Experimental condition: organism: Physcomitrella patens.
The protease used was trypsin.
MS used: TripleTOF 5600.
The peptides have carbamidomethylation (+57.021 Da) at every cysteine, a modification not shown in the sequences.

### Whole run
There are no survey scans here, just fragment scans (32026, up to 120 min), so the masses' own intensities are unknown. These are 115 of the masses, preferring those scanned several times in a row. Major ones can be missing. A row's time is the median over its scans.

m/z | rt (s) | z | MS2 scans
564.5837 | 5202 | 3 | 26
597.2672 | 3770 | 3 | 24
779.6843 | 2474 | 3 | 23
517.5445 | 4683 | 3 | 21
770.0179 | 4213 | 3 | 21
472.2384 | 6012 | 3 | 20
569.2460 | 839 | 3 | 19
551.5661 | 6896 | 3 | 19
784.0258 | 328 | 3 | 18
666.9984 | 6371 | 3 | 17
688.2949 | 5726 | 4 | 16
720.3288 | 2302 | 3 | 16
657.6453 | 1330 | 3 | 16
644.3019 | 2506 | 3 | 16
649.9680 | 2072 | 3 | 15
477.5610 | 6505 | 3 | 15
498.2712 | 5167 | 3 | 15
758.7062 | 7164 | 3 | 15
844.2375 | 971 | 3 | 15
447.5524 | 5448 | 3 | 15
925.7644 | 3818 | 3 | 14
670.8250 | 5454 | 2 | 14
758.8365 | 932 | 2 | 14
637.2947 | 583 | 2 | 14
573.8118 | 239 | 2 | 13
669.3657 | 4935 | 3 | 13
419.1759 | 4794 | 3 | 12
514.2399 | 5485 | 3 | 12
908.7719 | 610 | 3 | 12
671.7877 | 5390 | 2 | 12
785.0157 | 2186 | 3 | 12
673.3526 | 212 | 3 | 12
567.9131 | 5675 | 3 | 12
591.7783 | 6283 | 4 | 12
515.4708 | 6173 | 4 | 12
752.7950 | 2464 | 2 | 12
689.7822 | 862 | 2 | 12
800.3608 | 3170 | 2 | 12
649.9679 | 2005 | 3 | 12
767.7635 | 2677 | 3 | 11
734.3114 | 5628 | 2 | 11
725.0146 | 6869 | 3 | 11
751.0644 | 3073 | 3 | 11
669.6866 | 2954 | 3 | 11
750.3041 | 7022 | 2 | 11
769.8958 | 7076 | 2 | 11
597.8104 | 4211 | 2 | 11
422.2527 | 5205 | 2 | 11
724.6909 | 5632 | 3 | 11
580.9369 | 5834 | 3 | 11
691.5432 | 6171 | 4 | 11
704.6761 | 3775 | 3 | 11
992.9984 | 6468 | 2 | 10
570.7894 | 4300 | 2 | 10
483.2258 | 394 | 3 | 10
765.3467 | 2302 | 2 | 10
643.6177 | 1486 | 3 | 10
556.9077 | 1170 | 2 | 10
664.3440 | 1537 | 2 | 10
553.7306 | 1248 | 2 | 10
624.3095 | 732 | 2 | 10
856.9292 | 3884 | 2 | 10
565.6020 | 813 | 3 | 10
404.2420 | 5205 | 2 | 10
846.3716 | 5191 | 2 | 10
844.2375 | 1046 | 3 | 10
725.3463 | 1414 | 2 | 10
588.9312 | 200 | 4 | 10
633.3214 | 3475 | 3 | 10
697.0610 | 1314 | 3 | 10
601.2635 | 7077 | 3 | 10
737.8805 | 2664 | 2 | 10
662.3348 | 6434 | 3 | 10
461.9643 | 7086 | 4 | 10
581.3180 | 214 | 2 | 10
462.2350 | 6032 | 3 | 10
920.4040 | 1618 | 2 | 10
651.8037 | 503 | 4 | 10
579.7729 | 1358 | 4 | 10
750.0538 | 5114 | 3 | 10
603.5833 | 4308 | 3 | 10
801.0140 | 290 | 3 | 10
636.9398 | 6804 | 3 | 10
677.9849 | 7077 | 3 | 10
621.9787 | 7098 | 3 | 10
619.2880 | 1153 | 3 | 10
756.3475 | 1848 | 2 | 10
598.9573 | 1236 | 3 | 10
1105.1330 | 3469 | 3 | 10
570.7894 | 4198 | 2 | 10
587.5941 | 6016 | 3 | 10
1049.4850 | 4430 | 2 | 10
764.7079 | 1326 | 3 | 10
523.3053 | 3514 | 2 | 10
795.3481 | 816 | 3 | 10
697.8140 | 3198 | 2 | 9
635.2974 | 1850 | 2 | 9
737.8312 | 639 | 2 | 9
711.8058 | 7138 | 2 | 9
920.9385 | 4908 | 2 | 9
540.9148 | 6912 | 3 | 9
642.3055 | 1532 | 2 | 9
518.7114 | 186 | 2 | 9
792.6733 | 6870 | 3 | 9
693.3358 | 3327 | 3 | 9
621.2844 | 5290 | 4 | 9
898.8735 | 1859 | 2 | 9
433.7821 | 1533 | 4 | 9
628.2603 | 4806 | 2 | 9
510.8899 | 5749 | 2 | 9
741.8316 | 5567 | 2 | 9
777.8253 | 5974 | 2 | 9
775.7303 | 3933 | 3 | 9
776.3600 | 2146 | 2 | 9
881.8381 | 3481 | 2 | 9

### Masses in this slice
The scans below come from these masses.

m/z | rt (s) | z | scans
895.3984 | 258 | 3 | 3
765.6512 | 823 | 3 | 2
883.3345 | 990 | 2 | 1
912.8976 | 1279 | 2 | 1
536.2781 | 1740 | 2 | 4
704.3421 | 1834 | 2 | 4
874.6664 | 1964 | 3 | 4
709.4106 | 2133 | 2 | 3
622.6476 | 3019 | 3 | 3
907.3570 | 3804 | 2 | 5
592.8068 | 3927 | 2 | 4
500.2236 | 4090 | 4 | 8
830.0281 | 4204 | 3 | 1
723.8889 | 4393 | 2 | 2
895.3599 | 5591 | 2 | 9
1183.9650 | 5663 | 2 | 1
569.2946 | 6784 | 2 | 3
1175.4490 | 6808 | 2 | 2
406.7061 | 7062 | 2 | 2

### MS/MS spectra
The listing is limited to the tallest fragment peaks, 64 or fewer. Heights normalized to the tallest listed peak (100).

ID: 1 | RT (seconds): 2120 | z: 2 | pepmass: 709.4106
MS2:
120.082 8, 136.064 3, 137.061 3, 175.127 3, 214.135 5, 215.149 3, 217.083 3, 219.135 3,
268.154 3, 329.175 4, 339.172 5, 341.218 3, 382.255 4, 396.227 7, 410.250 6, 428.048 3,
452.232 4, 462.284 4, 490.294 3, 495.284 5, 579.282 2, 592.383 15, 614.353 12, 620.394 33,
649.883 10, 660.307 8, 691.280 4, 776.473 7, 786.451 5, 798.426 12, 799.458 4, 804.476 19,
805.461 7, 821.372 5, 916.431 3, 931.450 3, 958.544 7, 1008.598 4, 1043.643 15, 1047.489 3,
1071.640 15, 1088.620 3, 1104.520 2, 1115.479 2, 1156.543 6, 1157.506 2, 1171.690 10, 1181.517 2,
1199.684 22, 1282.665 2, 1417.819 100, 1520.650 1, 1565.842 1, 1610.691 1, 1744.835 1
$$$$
Peptide: GRPVPIPSPGIQVT
Estimated probability: 99%
Fragment assignments:
m/z 219.135: y2
m/z 341.218: IQV internal
m/z 382.255: a4
m/z 396.227: PGIQ internal
m/z 410.250: b4
m/z 614.353: y6
m/z 620.394: b6
m/z 649.883: b13++
m/z 786.451: b8-H2O
m/z 798.426: y8
m/z 804.476: b8
m/z 958.544: b10
m/z 1043.643: a11
m/z 1071.640: b11
m/z 1171.690: a12
m/z 1199.684: b12
m/z 1417.819: prec

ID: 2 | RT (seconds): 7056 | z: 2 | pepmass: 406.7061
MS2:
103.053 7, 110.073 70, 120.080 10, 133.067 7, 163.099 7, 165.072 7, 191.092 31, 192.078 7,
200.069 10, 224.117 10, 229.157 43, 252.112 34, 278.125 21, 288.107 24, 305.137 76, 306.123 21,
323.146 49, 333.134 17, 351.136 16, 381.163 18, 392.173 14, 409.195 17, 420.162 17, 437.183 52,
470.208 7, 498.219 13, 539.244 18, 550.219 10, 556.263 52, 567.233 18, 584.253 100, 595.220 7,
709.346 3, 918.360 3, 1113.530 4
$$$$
Peptide: NAHNFPL
Estimated probability: 70%
Fragment assignments:
m/z 110.073: imm H
m/z 120.080: imm F
m/z 229.157: y2
m/z 305.137: b3-H2O
m/z 306.123: b3-NH3
m/z 323.146: b3
m/z 409.195: a4
m/z 420.162: b4-NH3
m/z 437.183: b4
m/z 556.263: a5
m/z 567.233: b5-NH3
m/z 584.253: b5

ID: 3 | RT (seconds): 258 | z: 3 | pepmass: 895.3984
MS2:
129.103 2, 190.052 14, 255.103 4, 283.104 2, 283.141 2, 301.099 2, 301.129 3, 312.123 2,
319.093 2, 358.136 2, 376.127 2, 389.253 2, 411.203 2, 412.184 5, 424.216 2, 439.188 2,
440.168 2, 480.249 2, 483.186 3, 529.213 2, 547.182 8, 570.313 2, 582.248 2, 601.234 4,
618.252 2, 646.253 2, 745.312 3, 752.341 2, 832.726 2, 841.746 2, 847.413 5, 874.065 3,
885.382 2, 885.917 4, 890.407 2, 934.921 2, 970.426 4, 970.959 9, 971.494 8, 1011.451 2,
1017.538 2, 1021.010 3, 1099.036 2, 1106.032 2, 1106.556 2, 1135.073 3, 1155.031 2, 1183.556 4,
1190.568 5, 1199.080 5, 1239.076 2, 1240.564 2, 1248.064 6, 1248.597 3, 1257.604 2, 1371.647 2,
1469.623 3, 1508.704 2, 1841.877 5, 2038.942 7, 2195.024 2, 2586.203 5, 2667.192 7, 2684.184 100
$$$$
Peptide: [Acetyl]-M[Oxidation]EGNGVVAVYHNNGS[Phospho]GLSENQNKK
Estimated probability: 99%
Fragment assignments:
m/z 129.103: y1-H2O
m/z 190.052: b1
m/z 319.093: b2
m/z 358.136: EGNG internal
m/z 389.253: y3
m/z 424.216: y7++
m/z 483.186: b5-CH4SO
m/z 529.213: YHNN internal
m/z 547.182: b5
m/z 582.248: b6-CH4SO
m/z 618.252: a6
m/z 646.253: b6
m/z 745.312: b7
m/z 847.413: y7
m/z 874.065: prec-CH4SO+++
m/z 885.382: y15++
m/z 885.917: y16-H3PO4++
m/z 934.921: y16++
m/z 970.426: y17++
m/z 1011.451: y18-NH3++
m/z 1017.538: y9
m/z 1106.032: y21-H3PO4++
m/z 1155.031: y21++
m/z 1183.556: y22++
m/z 1199.080: y23-H3PO4++
m/z 1239.076: y23-H2O++
m/z 1248.064: y23++
m/z 1257.604: y12-H3PO4
m/z 1371.647: y13-H3PO4
m/z 1469.623: y13
m/z 1508.704: y14-H3PO4
m/z 1841.877: y17-H3PO4
m/z 2038.942: y18
m/z 2195.024: y20
m/z 2684.184: prec

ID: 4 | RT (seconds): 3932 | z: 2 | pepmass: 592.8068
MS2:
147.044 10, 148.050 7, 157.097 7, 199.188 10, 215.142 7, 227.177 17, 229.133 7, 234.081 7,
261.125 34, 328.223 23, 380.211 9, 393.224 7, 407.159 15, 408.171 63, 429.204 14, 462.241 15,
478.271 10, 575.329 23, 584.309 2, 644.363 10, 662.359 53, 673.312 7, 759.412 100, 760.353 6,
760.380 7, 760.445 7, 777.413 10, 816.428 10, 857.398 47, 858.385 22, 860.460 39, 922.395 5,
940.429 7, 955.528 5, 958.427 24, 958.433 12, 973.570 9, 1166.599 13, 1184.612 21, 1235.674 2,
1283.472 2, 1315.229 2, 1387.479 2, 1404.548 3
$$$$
Peptide: ILTPSIS[Phospho]FAR
Estimated probability: 99%
Fragment assignments:
m/z 215.142: LT internal
m/z 227.177: b2
m/z 229.133: y2-NH3
m/z 328.223: b3
m/z 380.211: y7-H3PO4++
m/z 393.224: y3
m/z 429.204: y7++
m/z 462.241: y4-H3PO4
m/z 575.329: y5-H3PO4
m/z 584.309: prec-NH3++
m/z 662.359: y6-H3PO4
m/z 673.312: y5
m/z 759.412: y7-H3PO4
m/z 760.353: y6
m/z 857.398: y7
m/z 860.460: y8-H3PO4
m/z 940.429: y8-H2O
m/z 958.433: y8
m/z 973.570: y9-H3PO4
m/z 1184.612: prec

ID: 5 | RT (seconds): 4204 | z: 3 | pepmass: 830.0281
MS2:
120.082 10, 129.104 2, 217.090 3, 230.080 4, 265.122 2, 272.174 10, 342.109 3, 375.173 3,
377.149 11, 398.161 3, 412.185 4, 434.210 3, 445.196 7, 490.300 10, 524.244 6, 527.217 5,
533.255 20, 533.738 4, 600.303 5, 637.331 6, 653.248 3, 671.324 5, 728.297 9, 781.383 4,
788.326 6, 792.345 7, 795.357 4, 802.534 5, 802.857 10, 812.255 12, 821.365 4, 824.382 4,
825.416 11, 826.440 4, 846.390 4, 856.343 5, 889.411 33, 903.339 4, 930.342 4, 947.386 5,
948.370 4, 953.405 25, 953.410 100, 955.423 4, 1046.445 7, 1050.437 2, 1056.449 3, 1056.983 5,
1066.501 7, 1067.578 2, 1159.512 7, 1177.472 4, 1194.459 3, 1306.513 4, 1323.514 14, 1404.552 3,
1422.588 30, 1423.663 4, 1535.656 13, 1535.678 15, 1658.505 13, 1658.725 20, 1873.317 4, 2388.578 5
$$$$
Peptide: NDFPEANDFGSEVIPGATEM[Oxidation]GM[Oxidation]K
Estimated probability: 99%
Fragment assignments:
m/z 120.082: imm F
m/z 129.104: y1-H2O
m/z 230.080: b2
m/z 377.149: b3
m/z 412.185: PEAN internal
m/z 434.210: y4-CH4SO
m/z 728.297: y6
m/z 788.326: b7
m/z 856.343: y8
m/z 889.411: y9-CH4SO
m/z 903.339: b8
m/z 953.405: y9
m/z 1050.437: b9
m/z 1056.449: y20++
m/z 1066.501: y10
m/z 1194.459: b11
m/z 1323.514: b12
m/z 1404.552: b13-H2O
m/z 1422.588: b13
m/z 1535.656: b14

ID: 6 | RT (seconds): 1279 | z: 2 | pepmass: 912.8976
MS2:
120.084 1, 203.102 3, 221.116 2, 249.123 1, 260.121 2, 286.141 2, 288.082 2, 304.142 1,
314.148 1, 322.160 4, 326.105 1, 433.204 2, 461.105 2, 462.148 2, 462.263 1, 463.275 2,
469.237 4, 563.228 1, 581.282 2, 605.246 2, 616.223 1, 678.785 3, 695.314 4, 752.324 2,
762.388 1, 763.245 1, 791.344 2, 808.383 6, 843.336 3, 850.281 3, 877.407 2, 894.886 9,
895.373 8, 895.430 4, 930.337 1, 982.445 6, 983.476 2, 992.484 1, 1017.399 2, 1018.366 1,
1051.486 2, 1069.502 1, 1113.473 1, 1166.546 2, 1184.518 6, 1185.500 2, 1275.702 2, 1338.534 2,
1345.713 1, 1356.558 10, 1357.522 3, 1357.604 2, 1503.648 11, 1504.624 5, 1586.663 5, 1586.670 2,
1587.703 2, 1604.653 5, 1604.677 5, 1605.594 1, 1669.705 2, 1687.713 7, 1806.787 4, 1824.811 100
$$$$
Peptide: DGASLHNLSSSDGDFTTT
Estimated probability: 99%
Fragment assignments:
m/z 203.102: y2-H2O
m/z 221.116: y2
m/z 288.082: DGD internal
m/z 322.160: y3
m/z 469.237: y4
m/z 678.785: b14++
m/z 695.314: b7
m/z 752.324: b15++
m/z 791.344: y15++
m/z 808.383: b8
m/z 843.336: y8
m/z 877.407: b9-H2O
m/z 895.430: b9
m/z 982.445: b10
m/z 1017.399: y10
m/z 1051.486: b11-H2O
m/z 1069.502: b11
m/z 1184.518: b12
m/z 1338.534: b14-H2O
m/z 1356.558: b14
m/z 1503.648: b15
m/z 1586.670: b16-H2O
m/z 1604.677: b16
m/z 1687.713: b17-H2O

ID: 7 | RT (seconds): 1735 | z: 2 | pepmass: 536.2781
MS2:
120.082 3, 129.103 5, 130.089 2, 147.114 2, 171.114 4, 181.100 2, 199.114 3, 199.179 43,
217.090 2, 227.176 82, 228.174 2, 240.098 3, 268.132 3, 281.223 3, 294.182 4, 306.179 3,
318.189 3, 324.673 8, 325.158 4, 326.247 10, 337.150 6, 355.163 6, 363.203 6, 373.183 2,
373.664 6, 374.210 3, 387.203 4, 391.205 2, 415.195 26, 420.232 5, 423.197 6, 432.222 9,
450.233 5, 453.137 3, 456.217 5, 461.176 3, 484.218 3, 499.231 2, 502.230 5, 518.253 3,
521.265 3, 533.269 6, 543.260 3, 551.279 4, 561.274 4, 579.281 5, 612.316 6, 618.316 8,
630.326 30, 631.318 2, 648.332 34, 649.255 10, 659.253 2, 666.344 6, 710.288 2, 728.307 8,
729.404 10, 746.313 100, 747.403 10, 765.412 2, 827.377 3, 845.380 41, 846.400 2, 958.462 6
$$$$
Peptide: ILVPTSS[Phospho]FK
Estimated probability: 95%
Fragment assignments:
m/z 120.082: imm F
m/z 129.103: y1-H2O
m/z 130.089: y1-NH3
m/z 147.114: y1
m/z 199.179: a2
m/z 227.176: b2
m/z 294.182: y2
m/z 324.673: y6-H3PO4++
m/z 326.247: b3
m/z 363.203: y3-H3PO4
m/z 373.664: y6++
m/z 374.210: y7-H3PO4++
m/z 423.197: y7++
m/z 450.233: y4-H3PO4
m/z 453.137: PTSS[Phospho] internal
m/z 461.176: y3
m/z 551.279: y5-H3PO4
m/z 648.332: y6-H3PO4
m/z 649.255: y5
m/z 728.307: y6-H2O
m/z 746.313: y6
m/z 747.403: y7-H3PO4
m/z 827.377: y7-H2O
m/z 845.380: y7
m/z 958.462: y8

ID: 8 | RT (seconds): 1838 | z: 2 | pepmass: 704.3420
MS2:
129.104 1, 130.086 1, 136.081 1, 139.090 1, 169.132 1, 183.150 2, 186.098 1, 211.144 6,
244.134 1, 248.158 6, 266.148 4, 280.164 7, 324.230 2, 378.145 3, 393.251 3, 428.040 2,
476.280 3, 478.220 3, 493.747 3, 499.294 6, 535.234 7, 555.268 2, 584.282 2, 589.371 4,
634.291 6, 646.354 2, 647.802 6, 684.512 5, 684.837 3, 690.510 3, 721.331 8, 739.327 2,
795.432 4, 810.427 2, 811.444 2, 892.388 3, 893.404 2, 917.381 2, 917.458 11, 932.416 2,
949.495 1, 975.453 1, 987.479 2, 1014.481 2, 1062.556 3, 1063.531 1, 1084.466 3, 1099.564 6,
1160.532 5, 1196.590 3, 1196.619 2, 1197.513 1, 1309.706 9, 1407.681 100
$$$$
Peptide: LPLS[Phospho]PVSVGDDTK
Estimated probability: 99%
Fragment assignments:
m/z 130.086: y1-NH3
m/z 183.150: a2
m/z 211.144: b2
m/z 248.158: y2
m/z 324.230: b3
m/z 378.145: PLS[Phospho] internal
m/z 393.251: b4-H3PO4
m/z 478.220: y4
m/z 493.747: y10-H3PO4++
m/z 535.234: y5
m/z 589.371: b6-H3PO4
m/z 647.802: y12++
m/z 721.331: y7
m/z 917.458: y9
m/z 1062.556: b11-H3PO4
m/z 1084.466: y10
m/z 1099.564: y11-H3PO4
m/z 1160.532: b11
m/z 1196.619: y12-H3PO4
m/z 1407.681: prec

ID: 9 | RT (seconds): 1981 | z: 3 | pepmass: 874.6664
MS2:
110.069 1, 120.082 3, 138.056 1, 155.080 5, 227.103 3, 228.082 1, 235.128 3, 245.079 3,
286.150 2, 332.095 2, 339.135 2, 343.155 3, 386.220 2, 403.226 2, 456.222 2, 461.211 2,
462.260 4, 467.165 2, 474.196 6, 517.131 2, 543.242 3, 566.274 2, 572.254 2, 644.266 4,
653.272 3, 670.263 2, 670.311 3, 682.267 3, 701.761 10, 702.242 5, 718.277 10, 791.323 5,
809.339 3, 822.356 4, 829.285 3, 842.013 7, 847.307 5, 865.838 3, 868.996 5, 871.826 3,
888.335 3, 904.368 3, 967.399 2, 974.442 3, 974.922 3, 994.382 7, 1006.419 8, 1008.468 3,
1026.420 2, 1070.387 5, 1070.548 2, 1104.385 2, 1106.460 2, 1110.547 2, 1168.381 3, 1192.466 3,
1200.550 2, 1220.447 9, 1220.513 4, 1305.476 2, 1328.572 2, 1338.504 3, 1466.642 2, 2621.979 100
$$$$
Peptide: no peptide assigned

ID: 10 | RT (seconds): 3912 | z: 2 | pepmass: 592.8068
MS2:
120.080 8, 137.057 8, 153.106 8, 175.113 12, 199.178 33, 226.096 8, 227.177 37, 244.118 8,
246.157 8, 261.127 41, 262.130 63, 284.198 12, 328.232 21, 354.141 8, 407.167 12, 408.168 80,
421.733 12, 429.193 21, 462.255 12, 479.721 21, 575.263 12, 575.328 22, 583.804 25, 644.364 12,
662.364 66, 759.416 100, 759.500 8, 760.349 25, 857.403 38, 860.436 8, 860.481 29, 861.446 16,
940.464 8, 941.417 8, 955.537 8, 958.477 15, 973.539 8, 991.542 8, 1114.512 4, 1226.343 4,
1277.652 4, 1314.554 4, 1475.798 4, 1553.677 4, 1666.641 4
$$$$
The same precursor as scan 4 and at about the same time. The peaks in common include scan 4's b2, y6, y7 and y7++.
Peptide: ILTPSIS[Phospho]FAR
Estimated probability: 98%
Fragment assignments:
m/z 120.080: imm F
m/z 199.178: a2
m/z 227.177: b2
m/z 246.157: y2
m/z 429.193: y7++
m/z 462.255: y4-H3PO4
m/z 479.721: y8++
m/z 575.328: y5-H3PO4
m/z 583.804: prec-H2O++
m/z 662.364: y6-H3PO4
m/z 759.416: y7-H3PO4
m/z 760.349: y6
m/z 857.403: y7
m/z 860.481: y8-H3PO4
m/z 941.417: y8-NH3
m/z 973.539: y9-H3PO4

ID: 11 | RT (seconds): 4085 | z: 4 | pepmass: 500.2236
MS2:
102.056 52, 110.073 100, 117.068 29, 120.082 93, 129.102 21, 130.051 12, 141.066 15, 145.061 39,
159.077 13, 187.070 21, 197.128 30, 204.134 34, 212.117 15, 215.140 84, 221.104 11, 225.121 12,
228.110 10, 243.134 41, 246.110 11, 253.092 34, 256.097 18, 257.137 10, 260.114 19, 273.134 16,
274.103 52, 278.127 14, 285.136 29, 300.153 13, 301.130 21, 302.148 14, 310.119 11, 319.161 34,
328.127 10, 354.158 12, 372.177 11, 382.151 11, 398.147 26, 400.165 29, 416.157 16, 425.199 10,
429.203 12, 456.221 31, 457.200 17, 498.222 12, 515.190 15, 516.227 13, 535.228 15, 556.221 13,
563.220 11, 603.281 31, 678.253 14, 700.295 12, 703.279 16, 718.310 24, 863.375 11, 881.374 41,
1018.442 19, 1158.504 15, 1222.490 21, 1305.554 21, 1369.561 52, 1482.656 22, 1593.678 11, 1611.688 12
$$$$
Peptide: SGELEIFGM[Oxidation]HYDFHDGK
Estimated probability: 99%
Fragment assignments:
m/z 102.056: imm E
m/z 110.073: imm H
m/z 117.068: a2
m/z 120.082: imm F
m/z 129.102: y1-H2O
m/z 145.061: b2
m/z 159.077: GE-CO internal
m/z 187.070: GE internal
m/z 204.134: y2
m/z 215.140: EL-CO internal
m/z 225.121: EL-H2O internal
m/z 243.134: EL internal
m/z 246.110: a3
m/z 253.092: HD internal
m/z 256.097: b3-H2O
m/z 273.134: HY-CO internal
m/z 274.103: b3
m/z 285.136: FH internal
m/z 300.153: GEL internal
m/z 301.130: HY internal
m/z 302.148: y5++
m/z 319.161: y3
m/z 372.177: ELE internal
m/z 416.157: HYD internal
m/z 456.221: y4
m/z 457.200: y11+++
m/z 498.222: b5-H2O
m/z 515.190: DFHD internal
m/z 516.227: b5
m/z 563.220: HYDF internal
m/z 603.281: y5
m/z 700.295: y6-H2O
m/z 718.310: y6
m/z 863.375: y7-H2O
m/z 881.374: y7
m/z 1018.442: y8
m/z 1222.490: y10
m/z 1369.561: y11
m/z 1482.656: y12
m/z 1593.678: y13-H2O
m/z 1611.688: y13

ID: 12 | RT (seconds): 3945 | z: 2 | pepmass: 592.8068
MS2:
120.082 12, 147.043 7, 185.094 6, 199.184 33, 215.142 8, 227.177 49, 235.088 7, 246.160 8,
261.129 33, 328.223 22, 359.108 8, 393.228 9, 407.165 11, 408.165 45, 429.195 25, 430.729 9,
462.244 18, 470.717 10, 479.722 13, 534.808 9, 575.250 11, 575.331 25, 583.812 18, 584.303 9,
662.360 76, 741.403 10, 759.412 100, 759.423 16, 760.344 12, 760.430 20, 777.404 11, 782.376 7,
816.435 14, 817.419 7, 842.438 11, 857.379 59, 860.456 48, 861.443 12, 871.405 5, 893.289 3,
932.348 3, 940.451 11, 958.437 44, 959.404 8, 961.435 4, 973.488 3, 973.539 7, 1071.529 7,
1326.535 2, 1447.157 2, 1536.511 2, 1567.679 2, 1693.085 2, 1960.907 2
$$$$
Same precursor as scan 4 and at about the same time. The peaks in common include scan 4's b2, b3, y3, y6, y7, y7++ and y8.
Peptide: ILTPSIS[Phospho]FAR
Estimated probability: 99%
Fragment assignments:
m/z 120.082: imm F
m/z 185.094: PS internal
m/z 199.184: a2
m/z 215.142: LT internal
m/z 227.177: b2
m/z 246.160: y2
m/z 328.223: b3
m/z 393.228: y3
m/z 429.195: y7++
m/z 430.729: y8-H3PO4++
m/z 462.244: y4-H3PO4
m/z 470.717: y8-H2O++
m/z 479.722: y8++
m/z 575.331: y5-H3PO4
m/z 583.812: prec-H2O++
m/z 584.303: prec-NH3++
m/z 662.360: y6-H3PO4
m/z 759.412: y7-H3PO4
m/z 760.344: y6
m/z 857.379: y7
m/z 860.456: y8-H3PO4
m/z 958.437: y8
m/z 973.539: y9-H3PO4
m/z 1071.529: y9

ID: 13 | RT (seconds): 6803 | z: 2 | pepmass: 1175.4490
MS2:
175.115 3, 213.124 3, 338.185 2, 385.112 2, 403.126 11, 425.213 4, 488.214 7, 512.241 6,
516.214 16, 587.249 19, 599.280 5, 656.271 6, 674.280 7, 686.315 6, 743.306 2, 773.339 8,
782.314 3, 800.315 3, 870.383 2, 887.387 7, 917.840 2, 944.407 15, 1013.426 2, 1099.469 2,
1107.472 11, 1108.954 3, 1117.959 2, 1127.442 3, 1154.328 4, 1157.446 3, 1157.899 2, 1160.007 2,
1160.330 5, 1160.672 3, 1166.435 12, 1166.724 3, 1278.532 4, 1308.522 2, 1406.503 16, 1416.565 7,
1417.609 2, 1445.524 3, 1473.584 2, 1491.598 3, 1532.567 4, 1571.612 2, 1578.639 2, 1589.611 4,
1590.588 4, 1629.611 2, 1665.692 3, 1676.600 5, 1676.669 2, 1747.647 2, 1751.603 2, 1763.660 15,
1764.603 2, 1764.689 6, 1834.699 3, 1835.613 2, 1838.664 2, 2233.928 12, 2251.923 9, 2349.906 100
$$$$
Peptide: [Gln->pyro-Glu]-QM[Oxidation]SGLASSGSS[Phospho]GNYGNSSSSSYR
Estimated probability: 85%
Lower-ranked matches: [Gln->pyro-Glu]-QM[Oxidation]SGLASSGS[Phospho]SGNYGNSSSSSYR, probability 10%
Fragment assignments for the first candidate:
m/z 338.185: y2
m/z 385.112: b4-H2O
m/z 403.126: b4
m/z 425.213: y3
m/z 488.214: a5
m/z 512.241: y4
m/z 516.214: b5
m/z 587.249: b6
m/z 599.280: y5
m/z 656.271: b7-H2O
m/z 674.280: b7
m/z 686.315: y6
m/z 743.306: b8-H2O
m/z 773.339: y7
m/z 800.315: b9-H2O
m/z 887.387: y8
m/z 917.840: y18++
m/z 944.407: y9
m/z 1107.472: y10
m/z 1166.435: prec-H2O++
m/z 1278.532: y12
m/z 1308.522: b14-H3PO4
m/z 1406.503: b14
m/z 1445.524: y13
m/z 1491.598: y15-H3PO4
m/z 1532.567: y14
m/z 1578.639: y16-H3PO4
m/z 1589.611: y15
m/z 1665.692: y17-H3PO4
m/z 1676.600: y16
m/z 1751.603: b18
m/z 1763.660: y17
m/z 1834.699: y18
m/z 1838.664: b19
m/z 2349.906: prec

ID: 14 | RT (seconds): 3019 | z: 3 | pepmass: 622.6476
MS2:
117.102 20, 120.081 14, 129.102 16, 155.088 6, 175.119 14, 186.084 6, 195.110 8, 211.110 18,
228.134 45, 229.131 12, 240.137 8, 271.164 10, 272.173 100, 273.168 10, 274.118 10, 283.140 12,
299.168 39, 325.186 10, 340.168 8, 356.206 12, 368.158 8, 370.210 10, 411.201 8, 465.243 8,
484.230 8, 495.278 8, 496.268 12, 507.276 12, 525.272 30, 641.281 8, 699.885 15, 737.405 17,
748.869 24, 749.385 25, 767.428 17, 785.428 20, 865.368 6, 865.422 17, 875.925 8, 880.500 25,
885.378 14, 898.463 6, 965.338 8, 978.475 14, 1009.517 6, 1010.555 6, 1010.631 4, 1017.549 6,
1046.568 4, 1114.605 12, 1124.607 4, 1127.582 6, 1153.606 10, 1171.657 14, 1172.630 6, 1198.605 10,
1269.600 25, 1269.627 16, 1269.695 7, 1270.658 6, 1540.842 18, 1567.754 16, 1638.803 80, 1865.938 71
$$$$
Peptide: VQAAGGLGSFLGGKPSS[Phospho]PR
Estimated probability: 80%
Lower-ranked matches: VQAAGGLGSFLGGKPS[Phospho]SPR, probability 15%
Fragment assignments for the first candidate:
m/z 120.081: imm F
m/z 175.119: y1
m/z 211.110: b2-NH3
m/z 228.134: b2
m/z 272.173: y2
m/z 299.168: b3
m/z 370.210: b4
m/z 525.272: y5-H3PO4
m/z 699.885: y15-H3PO4++
m/z 748.869: y15++
m/z 767.428: y8-H3PO4
m/z 880.500: y9-H3PO4
m/z 978.475: y9
m/z 1114.605: y11-H3PO4
m/z 1269.600: y12
m/z 1540.842: y17-H3PO4
m/z 1567.754: y16
m/z 1638.803: y17
m/z 1865.938: prec

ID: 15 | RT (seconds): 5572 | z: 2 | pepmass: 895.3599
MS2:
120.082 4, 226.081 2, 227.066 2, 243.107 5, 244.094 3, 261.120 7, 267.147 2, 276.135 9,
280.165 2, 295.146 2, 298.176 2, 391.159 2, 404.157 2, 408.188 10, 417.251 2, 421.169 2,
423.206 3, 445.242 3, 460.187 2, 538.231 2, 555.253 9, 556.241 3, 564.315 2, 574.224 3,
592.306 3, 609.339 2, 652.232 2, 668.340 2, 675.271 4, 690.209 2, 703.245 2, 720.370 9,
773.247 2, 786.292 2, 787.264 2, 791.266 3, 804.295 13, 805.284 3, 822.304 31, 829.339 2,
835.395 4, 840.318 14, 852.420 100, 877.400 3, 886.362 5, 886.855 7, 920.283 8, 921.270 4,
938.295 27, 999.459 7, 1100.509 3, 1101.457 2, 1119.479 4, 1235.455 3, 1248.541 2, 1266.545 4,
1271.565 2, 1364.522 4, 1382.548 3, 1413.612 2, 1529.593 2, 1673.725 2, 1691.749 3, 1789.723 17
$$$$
Peptide: TSS[Phospho]YGNTM[Oxidation]PSLFFQN
Estimated probability: 40%
Lower-ranked matches: TS[Phospho]SYGNTM[Oxidation]PSLFFQN, probability 35%; T[Phospho]SSYGNTM[Oxidation]PSLFFQN, probability 15%; TSSY[Phospho]GNTM[Oxidation]PSLFFQN, probability 10%
Fragment assignments for the first candidate:
m/z 120.082: imm F
m/z 243.107: y2-H2O
m/z 244.094: y2-NH3
m/z 261.120: y2
m/z 267.147: FF-CO internal
m/z 276.135: FQ internal
m/z 280.165: PSL-H2O internal
m/z 295.146: FF internal
m/z 298.176: PSL internal
m/z 391.159: y3-NH3
m/z 408.188: y3
m/z 421.169: b4-H3PO4
m/z 423.206: FFQ internal
m/z 445.242: PSLF internal
m/z 460.187: NTM[Oxidation]P internal
m/z 538.231: y4-NH3
m/z 555.253: y4
m/z 668.340: y5
m/z 690.209: b6
m/z 720.370: PSLFFQ internal
m/z 773.247: b7-H2O
m/z 791.266: b7
m/z 835.395: y7-NH3
m/z 840.318: b8-H3PO4
m/z 852.420: y7
m/z 886.362: prec-H2O++
m/z 886.855: prec-NH3++
m/z 920.283: b8-H2O
m/z 921.270: b8-NH3
m/z 938.295: b8
m/z 999.459: y8
m/z 1100.509: y9
m/z 1235.455: b11
m/z 1271.565: y11
m/z 1364.522: b12-H2O
m/z 1382.548: b12
m/z 1529.593: b13
m/z 1789.723: prec

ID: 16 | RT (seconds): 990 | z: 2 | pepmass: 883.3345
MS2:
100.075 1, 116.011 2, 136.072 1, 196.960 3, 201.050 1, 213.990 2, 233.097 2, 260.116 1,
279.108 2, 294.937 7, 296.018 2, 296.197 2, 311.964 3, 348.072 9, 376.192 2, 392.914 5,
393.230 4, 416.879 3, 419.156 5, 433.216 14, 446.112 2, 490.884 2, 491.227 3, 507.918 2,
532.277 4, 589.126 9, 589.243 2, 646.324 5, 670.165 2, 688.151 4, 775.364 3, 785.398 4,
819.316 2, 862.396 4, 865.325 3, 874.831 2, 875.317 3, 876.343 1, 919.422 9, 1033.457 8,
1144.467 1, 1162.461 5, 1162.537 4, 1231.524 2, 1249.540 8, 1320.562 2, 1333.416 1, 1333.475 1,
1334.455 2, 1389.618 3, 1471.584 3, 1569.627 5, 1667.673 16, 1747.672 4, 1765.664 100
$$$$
Peptide: YDS[Phospho]ASENGSENVGSNR
Estimated probability: 98%
Fragment assignments:
m/z 136.072: imm Y
m/z 376.192: y3
m/z 419.156: b4-H3PO4
m/z 433.216: y4
m/z 532.277: y5
m/z 646.324: y6
m/z 775.364: y7
m/z 862.396: y8
m/z 874.831: prec-NH3++
m/z 919.422: y9
m/z 1033.457: y10
m/z 1231.524: y12-H2O
m/z 1249.540: y12
m/z 1320.562: y13
m/z 1333.475: b12
m/z 1389.618: y14-H3PO4
m/z 1765.664: prec

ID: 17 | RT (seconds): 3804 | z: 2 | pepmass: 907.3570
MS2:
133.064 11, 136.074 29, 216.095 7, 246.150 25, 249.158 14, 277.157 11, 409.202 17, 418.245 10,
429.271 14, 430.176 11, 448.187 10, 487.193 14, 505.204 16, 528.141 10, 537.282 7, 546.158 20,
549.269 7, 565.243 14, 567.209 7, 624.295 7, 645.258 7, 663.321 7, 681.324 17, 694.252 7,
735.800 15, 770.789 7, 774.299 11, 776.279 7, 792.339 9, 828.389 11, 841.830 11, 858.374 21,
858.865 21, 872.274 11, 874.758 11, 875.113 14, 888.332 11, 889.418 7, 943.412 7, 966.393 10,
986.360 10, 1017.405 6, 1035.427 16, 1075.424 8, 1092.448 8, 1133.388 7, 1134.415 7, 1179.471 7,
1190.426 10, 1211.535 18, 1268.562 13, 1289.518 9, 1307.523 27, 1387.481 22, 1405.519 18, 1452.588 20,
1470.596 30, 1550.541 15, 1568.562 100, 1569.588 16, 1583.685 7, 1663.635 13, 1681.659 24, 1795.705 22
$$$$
Peptide: YGS[Phospho]GTGPGDNFGSQYLN
Estimated probability: 90%
Lower-ranked matches: YGSGT[Phospho]GPGDNFGSQYLN, probability 10%
Fragment assignments for the first candidate:
m/z 136.074: imm Y
m/z 249.158: YL-CO internal
m/z 277.157: YL internal
m/z 409.202: y3
m/z 448.187: b5-H3PO4
m/z 505.204: b6-H3PO4
m/z 528.141: b5-H2O
m/z 546.158: b5
m/z 624.295: y5
m/z 663.321: y6-H2O
m/z 681.324: y6
m/z 774.299: b9-H3PO4
m/z 828.389: y7
m/z 858.374: prec-H3PO4++
m/z 872.274: b9
m/z 888.332: b10-H3PO4
m/z 1035.427: b11-H3PO4
m/z 1092.448: b12-H3PO4
m/z 1133.388: b11
m/z 1179.471: b13-H3PO4
m/z 1190.426: b12
m/z 1211.535: y11
m/z 1268.562: y12
m/z 1307.523: b14-H3PO4
m/z 1387.481: b14-H2O
m/z 1405.519: b14
m/z 1470.596: b15-H3PO4
m/z 1550.541: b15-H2O
m/z 1568.562: b15
m/z 1583.685: b16-H3PO4
m/z 1663.635: b16-H2O
m/z 1681.659: b16

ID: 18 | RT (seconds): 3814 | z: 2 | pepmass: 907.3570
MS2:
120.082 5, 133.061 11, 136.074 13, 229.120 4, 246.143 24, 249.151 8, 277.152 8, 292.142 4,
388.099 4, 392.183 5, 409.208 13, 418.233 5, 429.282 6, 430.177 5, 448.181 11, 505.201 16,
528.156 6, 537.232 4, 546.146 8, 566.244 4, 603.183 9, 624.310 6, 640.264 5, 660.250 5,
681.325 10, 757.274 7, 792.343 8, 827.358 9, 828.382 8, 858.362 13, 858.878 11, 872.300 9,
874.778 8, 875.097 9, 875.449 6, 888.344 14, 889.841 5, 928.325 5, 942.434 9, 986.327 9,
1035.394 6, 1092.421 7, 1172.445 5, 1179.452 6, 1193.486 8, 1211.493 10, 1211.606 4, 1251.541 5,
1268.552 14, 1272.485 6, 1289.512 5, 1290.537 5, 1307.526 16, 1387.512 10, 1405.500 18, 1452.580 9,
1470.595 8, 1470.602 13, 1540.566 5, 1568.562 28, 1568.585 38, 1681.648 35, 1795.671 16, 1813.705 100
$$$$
The same precursor as scan 17 and at about the same time. Shared peaks include that scan's b14, b15, b16, y3, y5, y6, y7 and y12.
Peptide: YGS[Phospho]GTGPGDNFGSQYLN
Estimated probability: 80%
Lower-ranked matches: YGSGT[Phospho]GPGDNFGSQYLN, probability 20%
Fragment assignments for the first candidate:
m/z 120.082: imm F
m/z 133.061: y1
m/z 136.074: imm Y
m/z 229.120: y2-NH3
m/z 246.143: y2
m/z 277.152: YL internal
m/z 392.183: y3-NH3
m/z 409.208: y3
m/z 448.181: b5-H3PO4
m/z 505.201: b6-H3PO4
m/z 528.156: b5-H2O
m/z 603.183: b6
m/z 624.310: y5
m/z 681.325: y6
m/z 828.382: y7
m/z 858.362: prec-H3PO4++
m/z 888.344: b10-H3PO4
m/z 942.434: y8
m/z 986.327: b10
m/z 1092.421: b12-H3PO4
m/z 1179.452: b13-H3PO4
m/z 1251.541: y12-NH3
m/z 1268.552: y12
m/z 1307.526: b14-H3PO4
m/z 1387.512: b14-H2O
m/z 1405.500: b14
m/z 1470.595: b15-H3PO4
m/z 1540.566: a15
m/z 1568.562: b15
m/z 1681.648: b16
m/z 1813.705: prec

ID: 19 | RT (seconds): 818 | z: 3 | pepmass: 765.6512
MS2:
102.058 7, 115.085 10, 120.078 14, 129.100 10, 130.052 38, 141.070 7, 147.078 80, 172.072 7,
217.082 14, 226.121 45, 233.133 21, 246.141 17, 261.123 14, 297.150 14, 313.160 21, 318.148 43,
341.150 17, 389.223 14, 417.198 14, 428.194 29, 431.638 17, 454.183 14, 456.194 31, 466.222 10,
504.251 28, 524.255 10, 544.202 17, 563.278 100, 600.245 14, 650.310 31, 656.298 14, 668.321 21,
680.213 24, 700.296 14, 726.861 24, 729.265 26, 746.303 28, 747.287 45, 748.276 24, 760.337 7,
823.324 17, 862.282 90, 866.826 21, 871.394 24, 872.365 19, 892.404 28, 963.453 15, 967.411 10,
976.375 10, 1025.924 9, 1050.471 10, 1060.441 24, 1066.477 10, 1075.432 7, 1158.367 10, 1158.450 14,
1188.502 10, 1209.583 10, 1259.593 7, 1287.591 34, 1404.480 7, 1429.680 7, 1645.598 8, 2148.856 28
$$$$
Peptide: QQSFS[Phospho]GM[Oxidation]PQASSANQSPYGVQ
Estimated probability: 60%
Lower-ranked matches: QQS[Phospho]FSGM[Oxidation]PQASSANQSPYGVQ, probability 35%
Fragment assignments for the first candidate:
m/z 120.078: imm F
m/z 130.052: y1-NH3
m/z 147.078: y1
m/z 246.141: y2
m/z 466.222: y4
m/z 563.278: y5
m/z 650.310: y6
m/z 862.282: b7
m/z 892.404: y8
m/z 963.453: y9
m/z 1050.471: y10
m/z 1060.441: b10-H3PO4
m/z 1158.450: b10
m/z 1645.598: b15
m/z 2148.856: b20

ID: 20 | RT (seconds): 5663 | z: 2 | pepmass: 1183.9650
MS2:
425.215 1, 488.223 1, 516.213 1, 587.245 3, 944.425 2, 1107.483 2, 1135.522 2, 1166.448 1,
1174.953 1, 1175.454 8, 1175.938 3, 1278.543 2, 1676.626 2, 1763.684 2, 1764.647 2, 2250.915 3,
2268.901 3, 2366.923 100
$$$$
Peptide: QM[Oxidation]SGLASSGSS[Phospho]GNYGNSSSSSYR
Estimated probability: 30%
Lower-ranked matches: QM[Oxidation]SGLASSGS[Phospho]SGNYGNSSSSSYR, probability 30%; QM[Oxidation]SGLASS[Phospho]GSSGNYGNSSSSSYR, probability 25%
Fragment assignments for the first candidate:
m/z 425.215: y3
m/z 516.213: b5-NH3
m/z 587.245: b6-NH3
m/z 944.425: y9
m/z 1107.483: y10
m/z 1174.953: prec-H2O++
m/z 1175.454: prec-NH3++
m/z 1278.543: y12
m/z 1676.626: y16
m/z 1763.684: y17

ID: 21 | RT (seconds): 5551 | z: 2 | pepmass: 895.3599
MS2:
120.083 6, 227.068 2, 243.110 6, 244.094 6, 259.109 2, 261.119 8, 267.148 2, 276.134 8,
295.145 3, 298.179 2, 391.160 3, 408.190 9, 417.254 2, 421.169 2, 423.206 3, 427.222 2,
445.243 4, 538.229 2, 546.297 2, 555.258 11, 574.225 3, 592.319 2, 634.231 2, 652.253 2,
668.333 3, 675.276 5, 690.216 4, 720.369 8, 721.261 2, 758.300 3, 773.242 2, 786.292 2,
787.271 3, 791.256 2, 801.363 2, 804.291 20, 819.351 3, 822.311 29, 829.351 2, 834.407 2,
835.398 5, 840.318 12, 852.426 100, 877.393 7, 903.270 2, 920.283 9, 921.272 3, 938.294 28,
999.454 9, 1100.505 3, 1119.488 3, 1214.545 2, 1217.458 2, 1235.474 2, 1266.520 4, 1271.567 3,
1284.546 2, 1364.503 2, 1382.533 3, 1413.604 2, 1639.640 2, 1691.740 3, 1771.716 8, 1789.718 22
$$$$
Peptide: TSS[Phospho]YGNTM[Oxidation]PSLFFQN
Estimated probability: 45%
Lower-ranked matches: TS[Phospho]SYGNTM[Oxidation]PSLFFQN, probability 40%; T[Phospho]SSYGNTM[Oxidation]PSLFFQN, probability 15%
Fragment assignments for the first candidate:
m/z 120.083: imm F
m/z 243.110: y2-H2O
m/z 244.094: y2-NH3
m/z 261.119: y2
m/z 267.148: FF-CO internal
m/z 276.134: FQ internal
m/z 295.145: FF internal
m/z 391.160: y3-NH3
m/z 408.190: y3
m/z 421.169: b4-H3PO4
m/z 445.243: PSLF internal
m/z 538.229: y4-NH3
m/z 555.258: y4
m/z 668.333: y5
m/z 690.216: b6
m/z 720.369: PSLFFQ internal
m/z 773.242: b7-H2O
m/z 791.256: b7
m/z 834.407: y7-H2O
m/z 835.398: y7-NH3
m/z 840.318: b8-H3PO4
m/z 852.426: y7
m/z 920.283: b8-H2O
m/z 921.272: b8-NH3
m/z 938.294: b8
m/z 999.454: y8
m/z 1100.505: y9
m/z 1214.545: y10
m/z 1217.458: b11-H2O
m/z 1235.474: b11
m/z 1271.567: y11
m/z 1284.546: b12-H3PO4
m/z 1364.503: b12-H2O
m/z 1382.533: b12
m/z 1639.640: b14-H2O
m/z 1789.718: prec

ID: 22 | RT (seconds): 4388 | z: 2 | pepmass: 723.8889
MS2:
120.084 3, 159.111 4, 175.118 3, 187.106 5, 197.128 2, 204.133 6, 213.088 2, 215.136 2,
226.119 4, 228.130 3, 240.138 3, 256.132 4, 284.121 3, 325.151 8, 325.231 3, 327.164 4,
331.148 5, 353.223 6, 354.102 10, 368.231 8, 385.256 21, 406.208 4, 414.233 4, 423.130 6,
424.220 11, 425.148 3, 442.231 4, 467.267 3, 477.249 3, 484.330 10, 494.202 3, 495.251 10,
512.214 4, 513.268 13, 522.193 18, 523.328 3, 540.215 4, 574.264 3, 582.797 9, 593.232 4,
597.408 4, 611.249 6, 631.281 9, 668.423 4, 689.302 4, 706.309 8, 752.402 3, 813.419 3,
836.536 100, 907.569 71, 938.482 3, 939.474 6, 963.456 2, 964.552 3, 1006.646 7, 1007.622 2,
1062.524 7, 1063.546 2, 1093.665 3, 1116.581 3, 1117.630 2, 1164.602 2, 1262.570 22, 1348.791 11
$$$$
Peptide: SVS[Phospho]SVAPAALVPIR
Estimated probability: 80%
Lower-ranked matches: S[Phospho]VSSVAPAALVPIR, probability 15%
Fragment assignments for the first candidate:
m/z 159.111: a2
m/z 175.118: y1
m/z 187.106: b2
m/z 197.128: VP internal
m/z 256.132: b3-H3PO4
m/z 354.102: b3
m/z 368.231: y3-NH3
m/z 385.256: y3
m/z 423.130: b4-H2O
m/z 442.231: b5-H3PO4
m/z 484.330: y4
m/z 512.214: a5
m/z 513.268: b6-H3PO4
m/z 522.193: b5-H2O
m/z 540.215: b5
m/z 593.232: b6-H2O
m/z 597.408: y5
m/z 611.249: b6
m/z 752.402: b9-H3PO4
m/z 836.536: y8
m/z 907.569: y9
m/z 963.456: b10
m/z 964.552: b11-H3PO4
m/z 1006.646: y10
m/z 1062.524: b11
m/z 1093.665: y11

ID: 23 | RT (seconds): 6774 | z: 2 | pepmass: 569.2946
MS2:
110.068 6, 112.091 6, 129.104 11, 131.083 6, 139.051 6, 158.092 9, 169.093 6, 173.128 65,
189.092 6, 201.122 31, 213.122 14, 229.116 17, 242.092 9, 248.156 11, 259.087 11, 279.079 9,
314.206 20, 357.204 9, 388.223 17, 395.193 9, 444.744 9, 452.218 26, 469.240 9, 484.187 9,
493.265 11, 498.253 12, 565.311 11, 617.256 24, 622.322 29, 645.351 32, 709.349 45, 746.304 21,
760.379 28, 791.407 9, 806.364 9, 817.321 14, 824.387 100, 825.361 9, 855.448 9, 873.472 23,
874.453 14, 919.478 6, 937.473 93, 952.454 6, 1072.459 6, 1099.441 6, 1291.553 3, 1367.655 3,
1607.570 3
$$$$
Peptide: SIIDSGIGM[Oxidation]TK
Estimated probability: 99%
Fragment assignments:
m/z 129.104: y1-H2O
m/z 173.128: a2
m/z 201.122: b2
m/z 229.116: ID internal
m/z 314.206: b3
m/z 395.193: y3
m/z 452.218: y4
m/z 469.240: y9++
m/z 498.253: b5-H2O
m/z 565.311: y5
m/z 622.322: y6
m/z 709.349: y7
m/z 760.379: y8-CH4SO
m/z 806.364: y8-H2O
m/z 824.387: y8
m/z 873.472: y9-CH4SO
m/z 937.473: y9

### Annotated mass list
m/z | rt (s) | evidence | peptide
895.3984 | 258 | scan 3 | [Acetyl]-M[Oxidation]EGNGVVAVYHNNGS[Phospho]GLSENQNKK
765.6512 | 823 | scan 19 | QQSFS[Phospho]GM[Oxidation]PQASSANQSPYGVQ (site uncertain)
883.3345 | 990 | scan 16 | YDS[Phospho]ASENGSENVGSNR
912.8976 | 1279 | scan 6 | DGASLHNLSSSDGDFTTT
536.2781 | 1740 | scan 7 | ILVPTSS[Phospho]FK
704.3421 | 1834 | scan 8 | LPLS[Phospho]PVSVGDDTK
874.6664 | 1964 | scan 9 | unknown
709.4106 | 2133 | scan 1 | GRPVPIPSPGIQVT
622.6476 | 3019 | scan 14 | VQAAGGLGSFLGGKPSS[Phospho]PR (site uncertain)
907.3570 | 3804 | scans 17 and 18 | YGS[Phospho]GTGPGDNFGSQYLN (site uncertain)
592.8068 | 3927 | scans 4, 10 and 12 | ILTPSIS[Phospho]FAR
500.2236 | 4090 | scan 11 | SGELEIFGM[Oxidation]HYDFHDGK
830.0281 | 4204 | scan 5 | NDFPEANDFGSEVIPGATEM[Oxidation]GM[Oxidation]K
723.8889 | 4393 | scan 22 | SVS[Phospho]SVAPAALVPIR (site uncertain)
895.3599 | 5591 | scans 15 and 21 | TSS[Phospho]YGNTM[Oxidation]PSLFFQN (site uncertain)
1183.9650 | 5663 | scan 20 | QM[Oxidation]SGLASSGSS[Phospho]GNYGNSSSSSYR (site uncertain)
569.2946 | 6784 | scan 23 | SIIDSGIGM[Oxidation]TK
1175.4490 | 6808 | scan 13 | [Gln->pyro-Glu]-QM[Oxidation]SGLASSGSS[Phospho]GNYGNSSSSSYR (site uncertain)
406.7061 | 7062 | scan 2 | NAHNFPL (uncertain)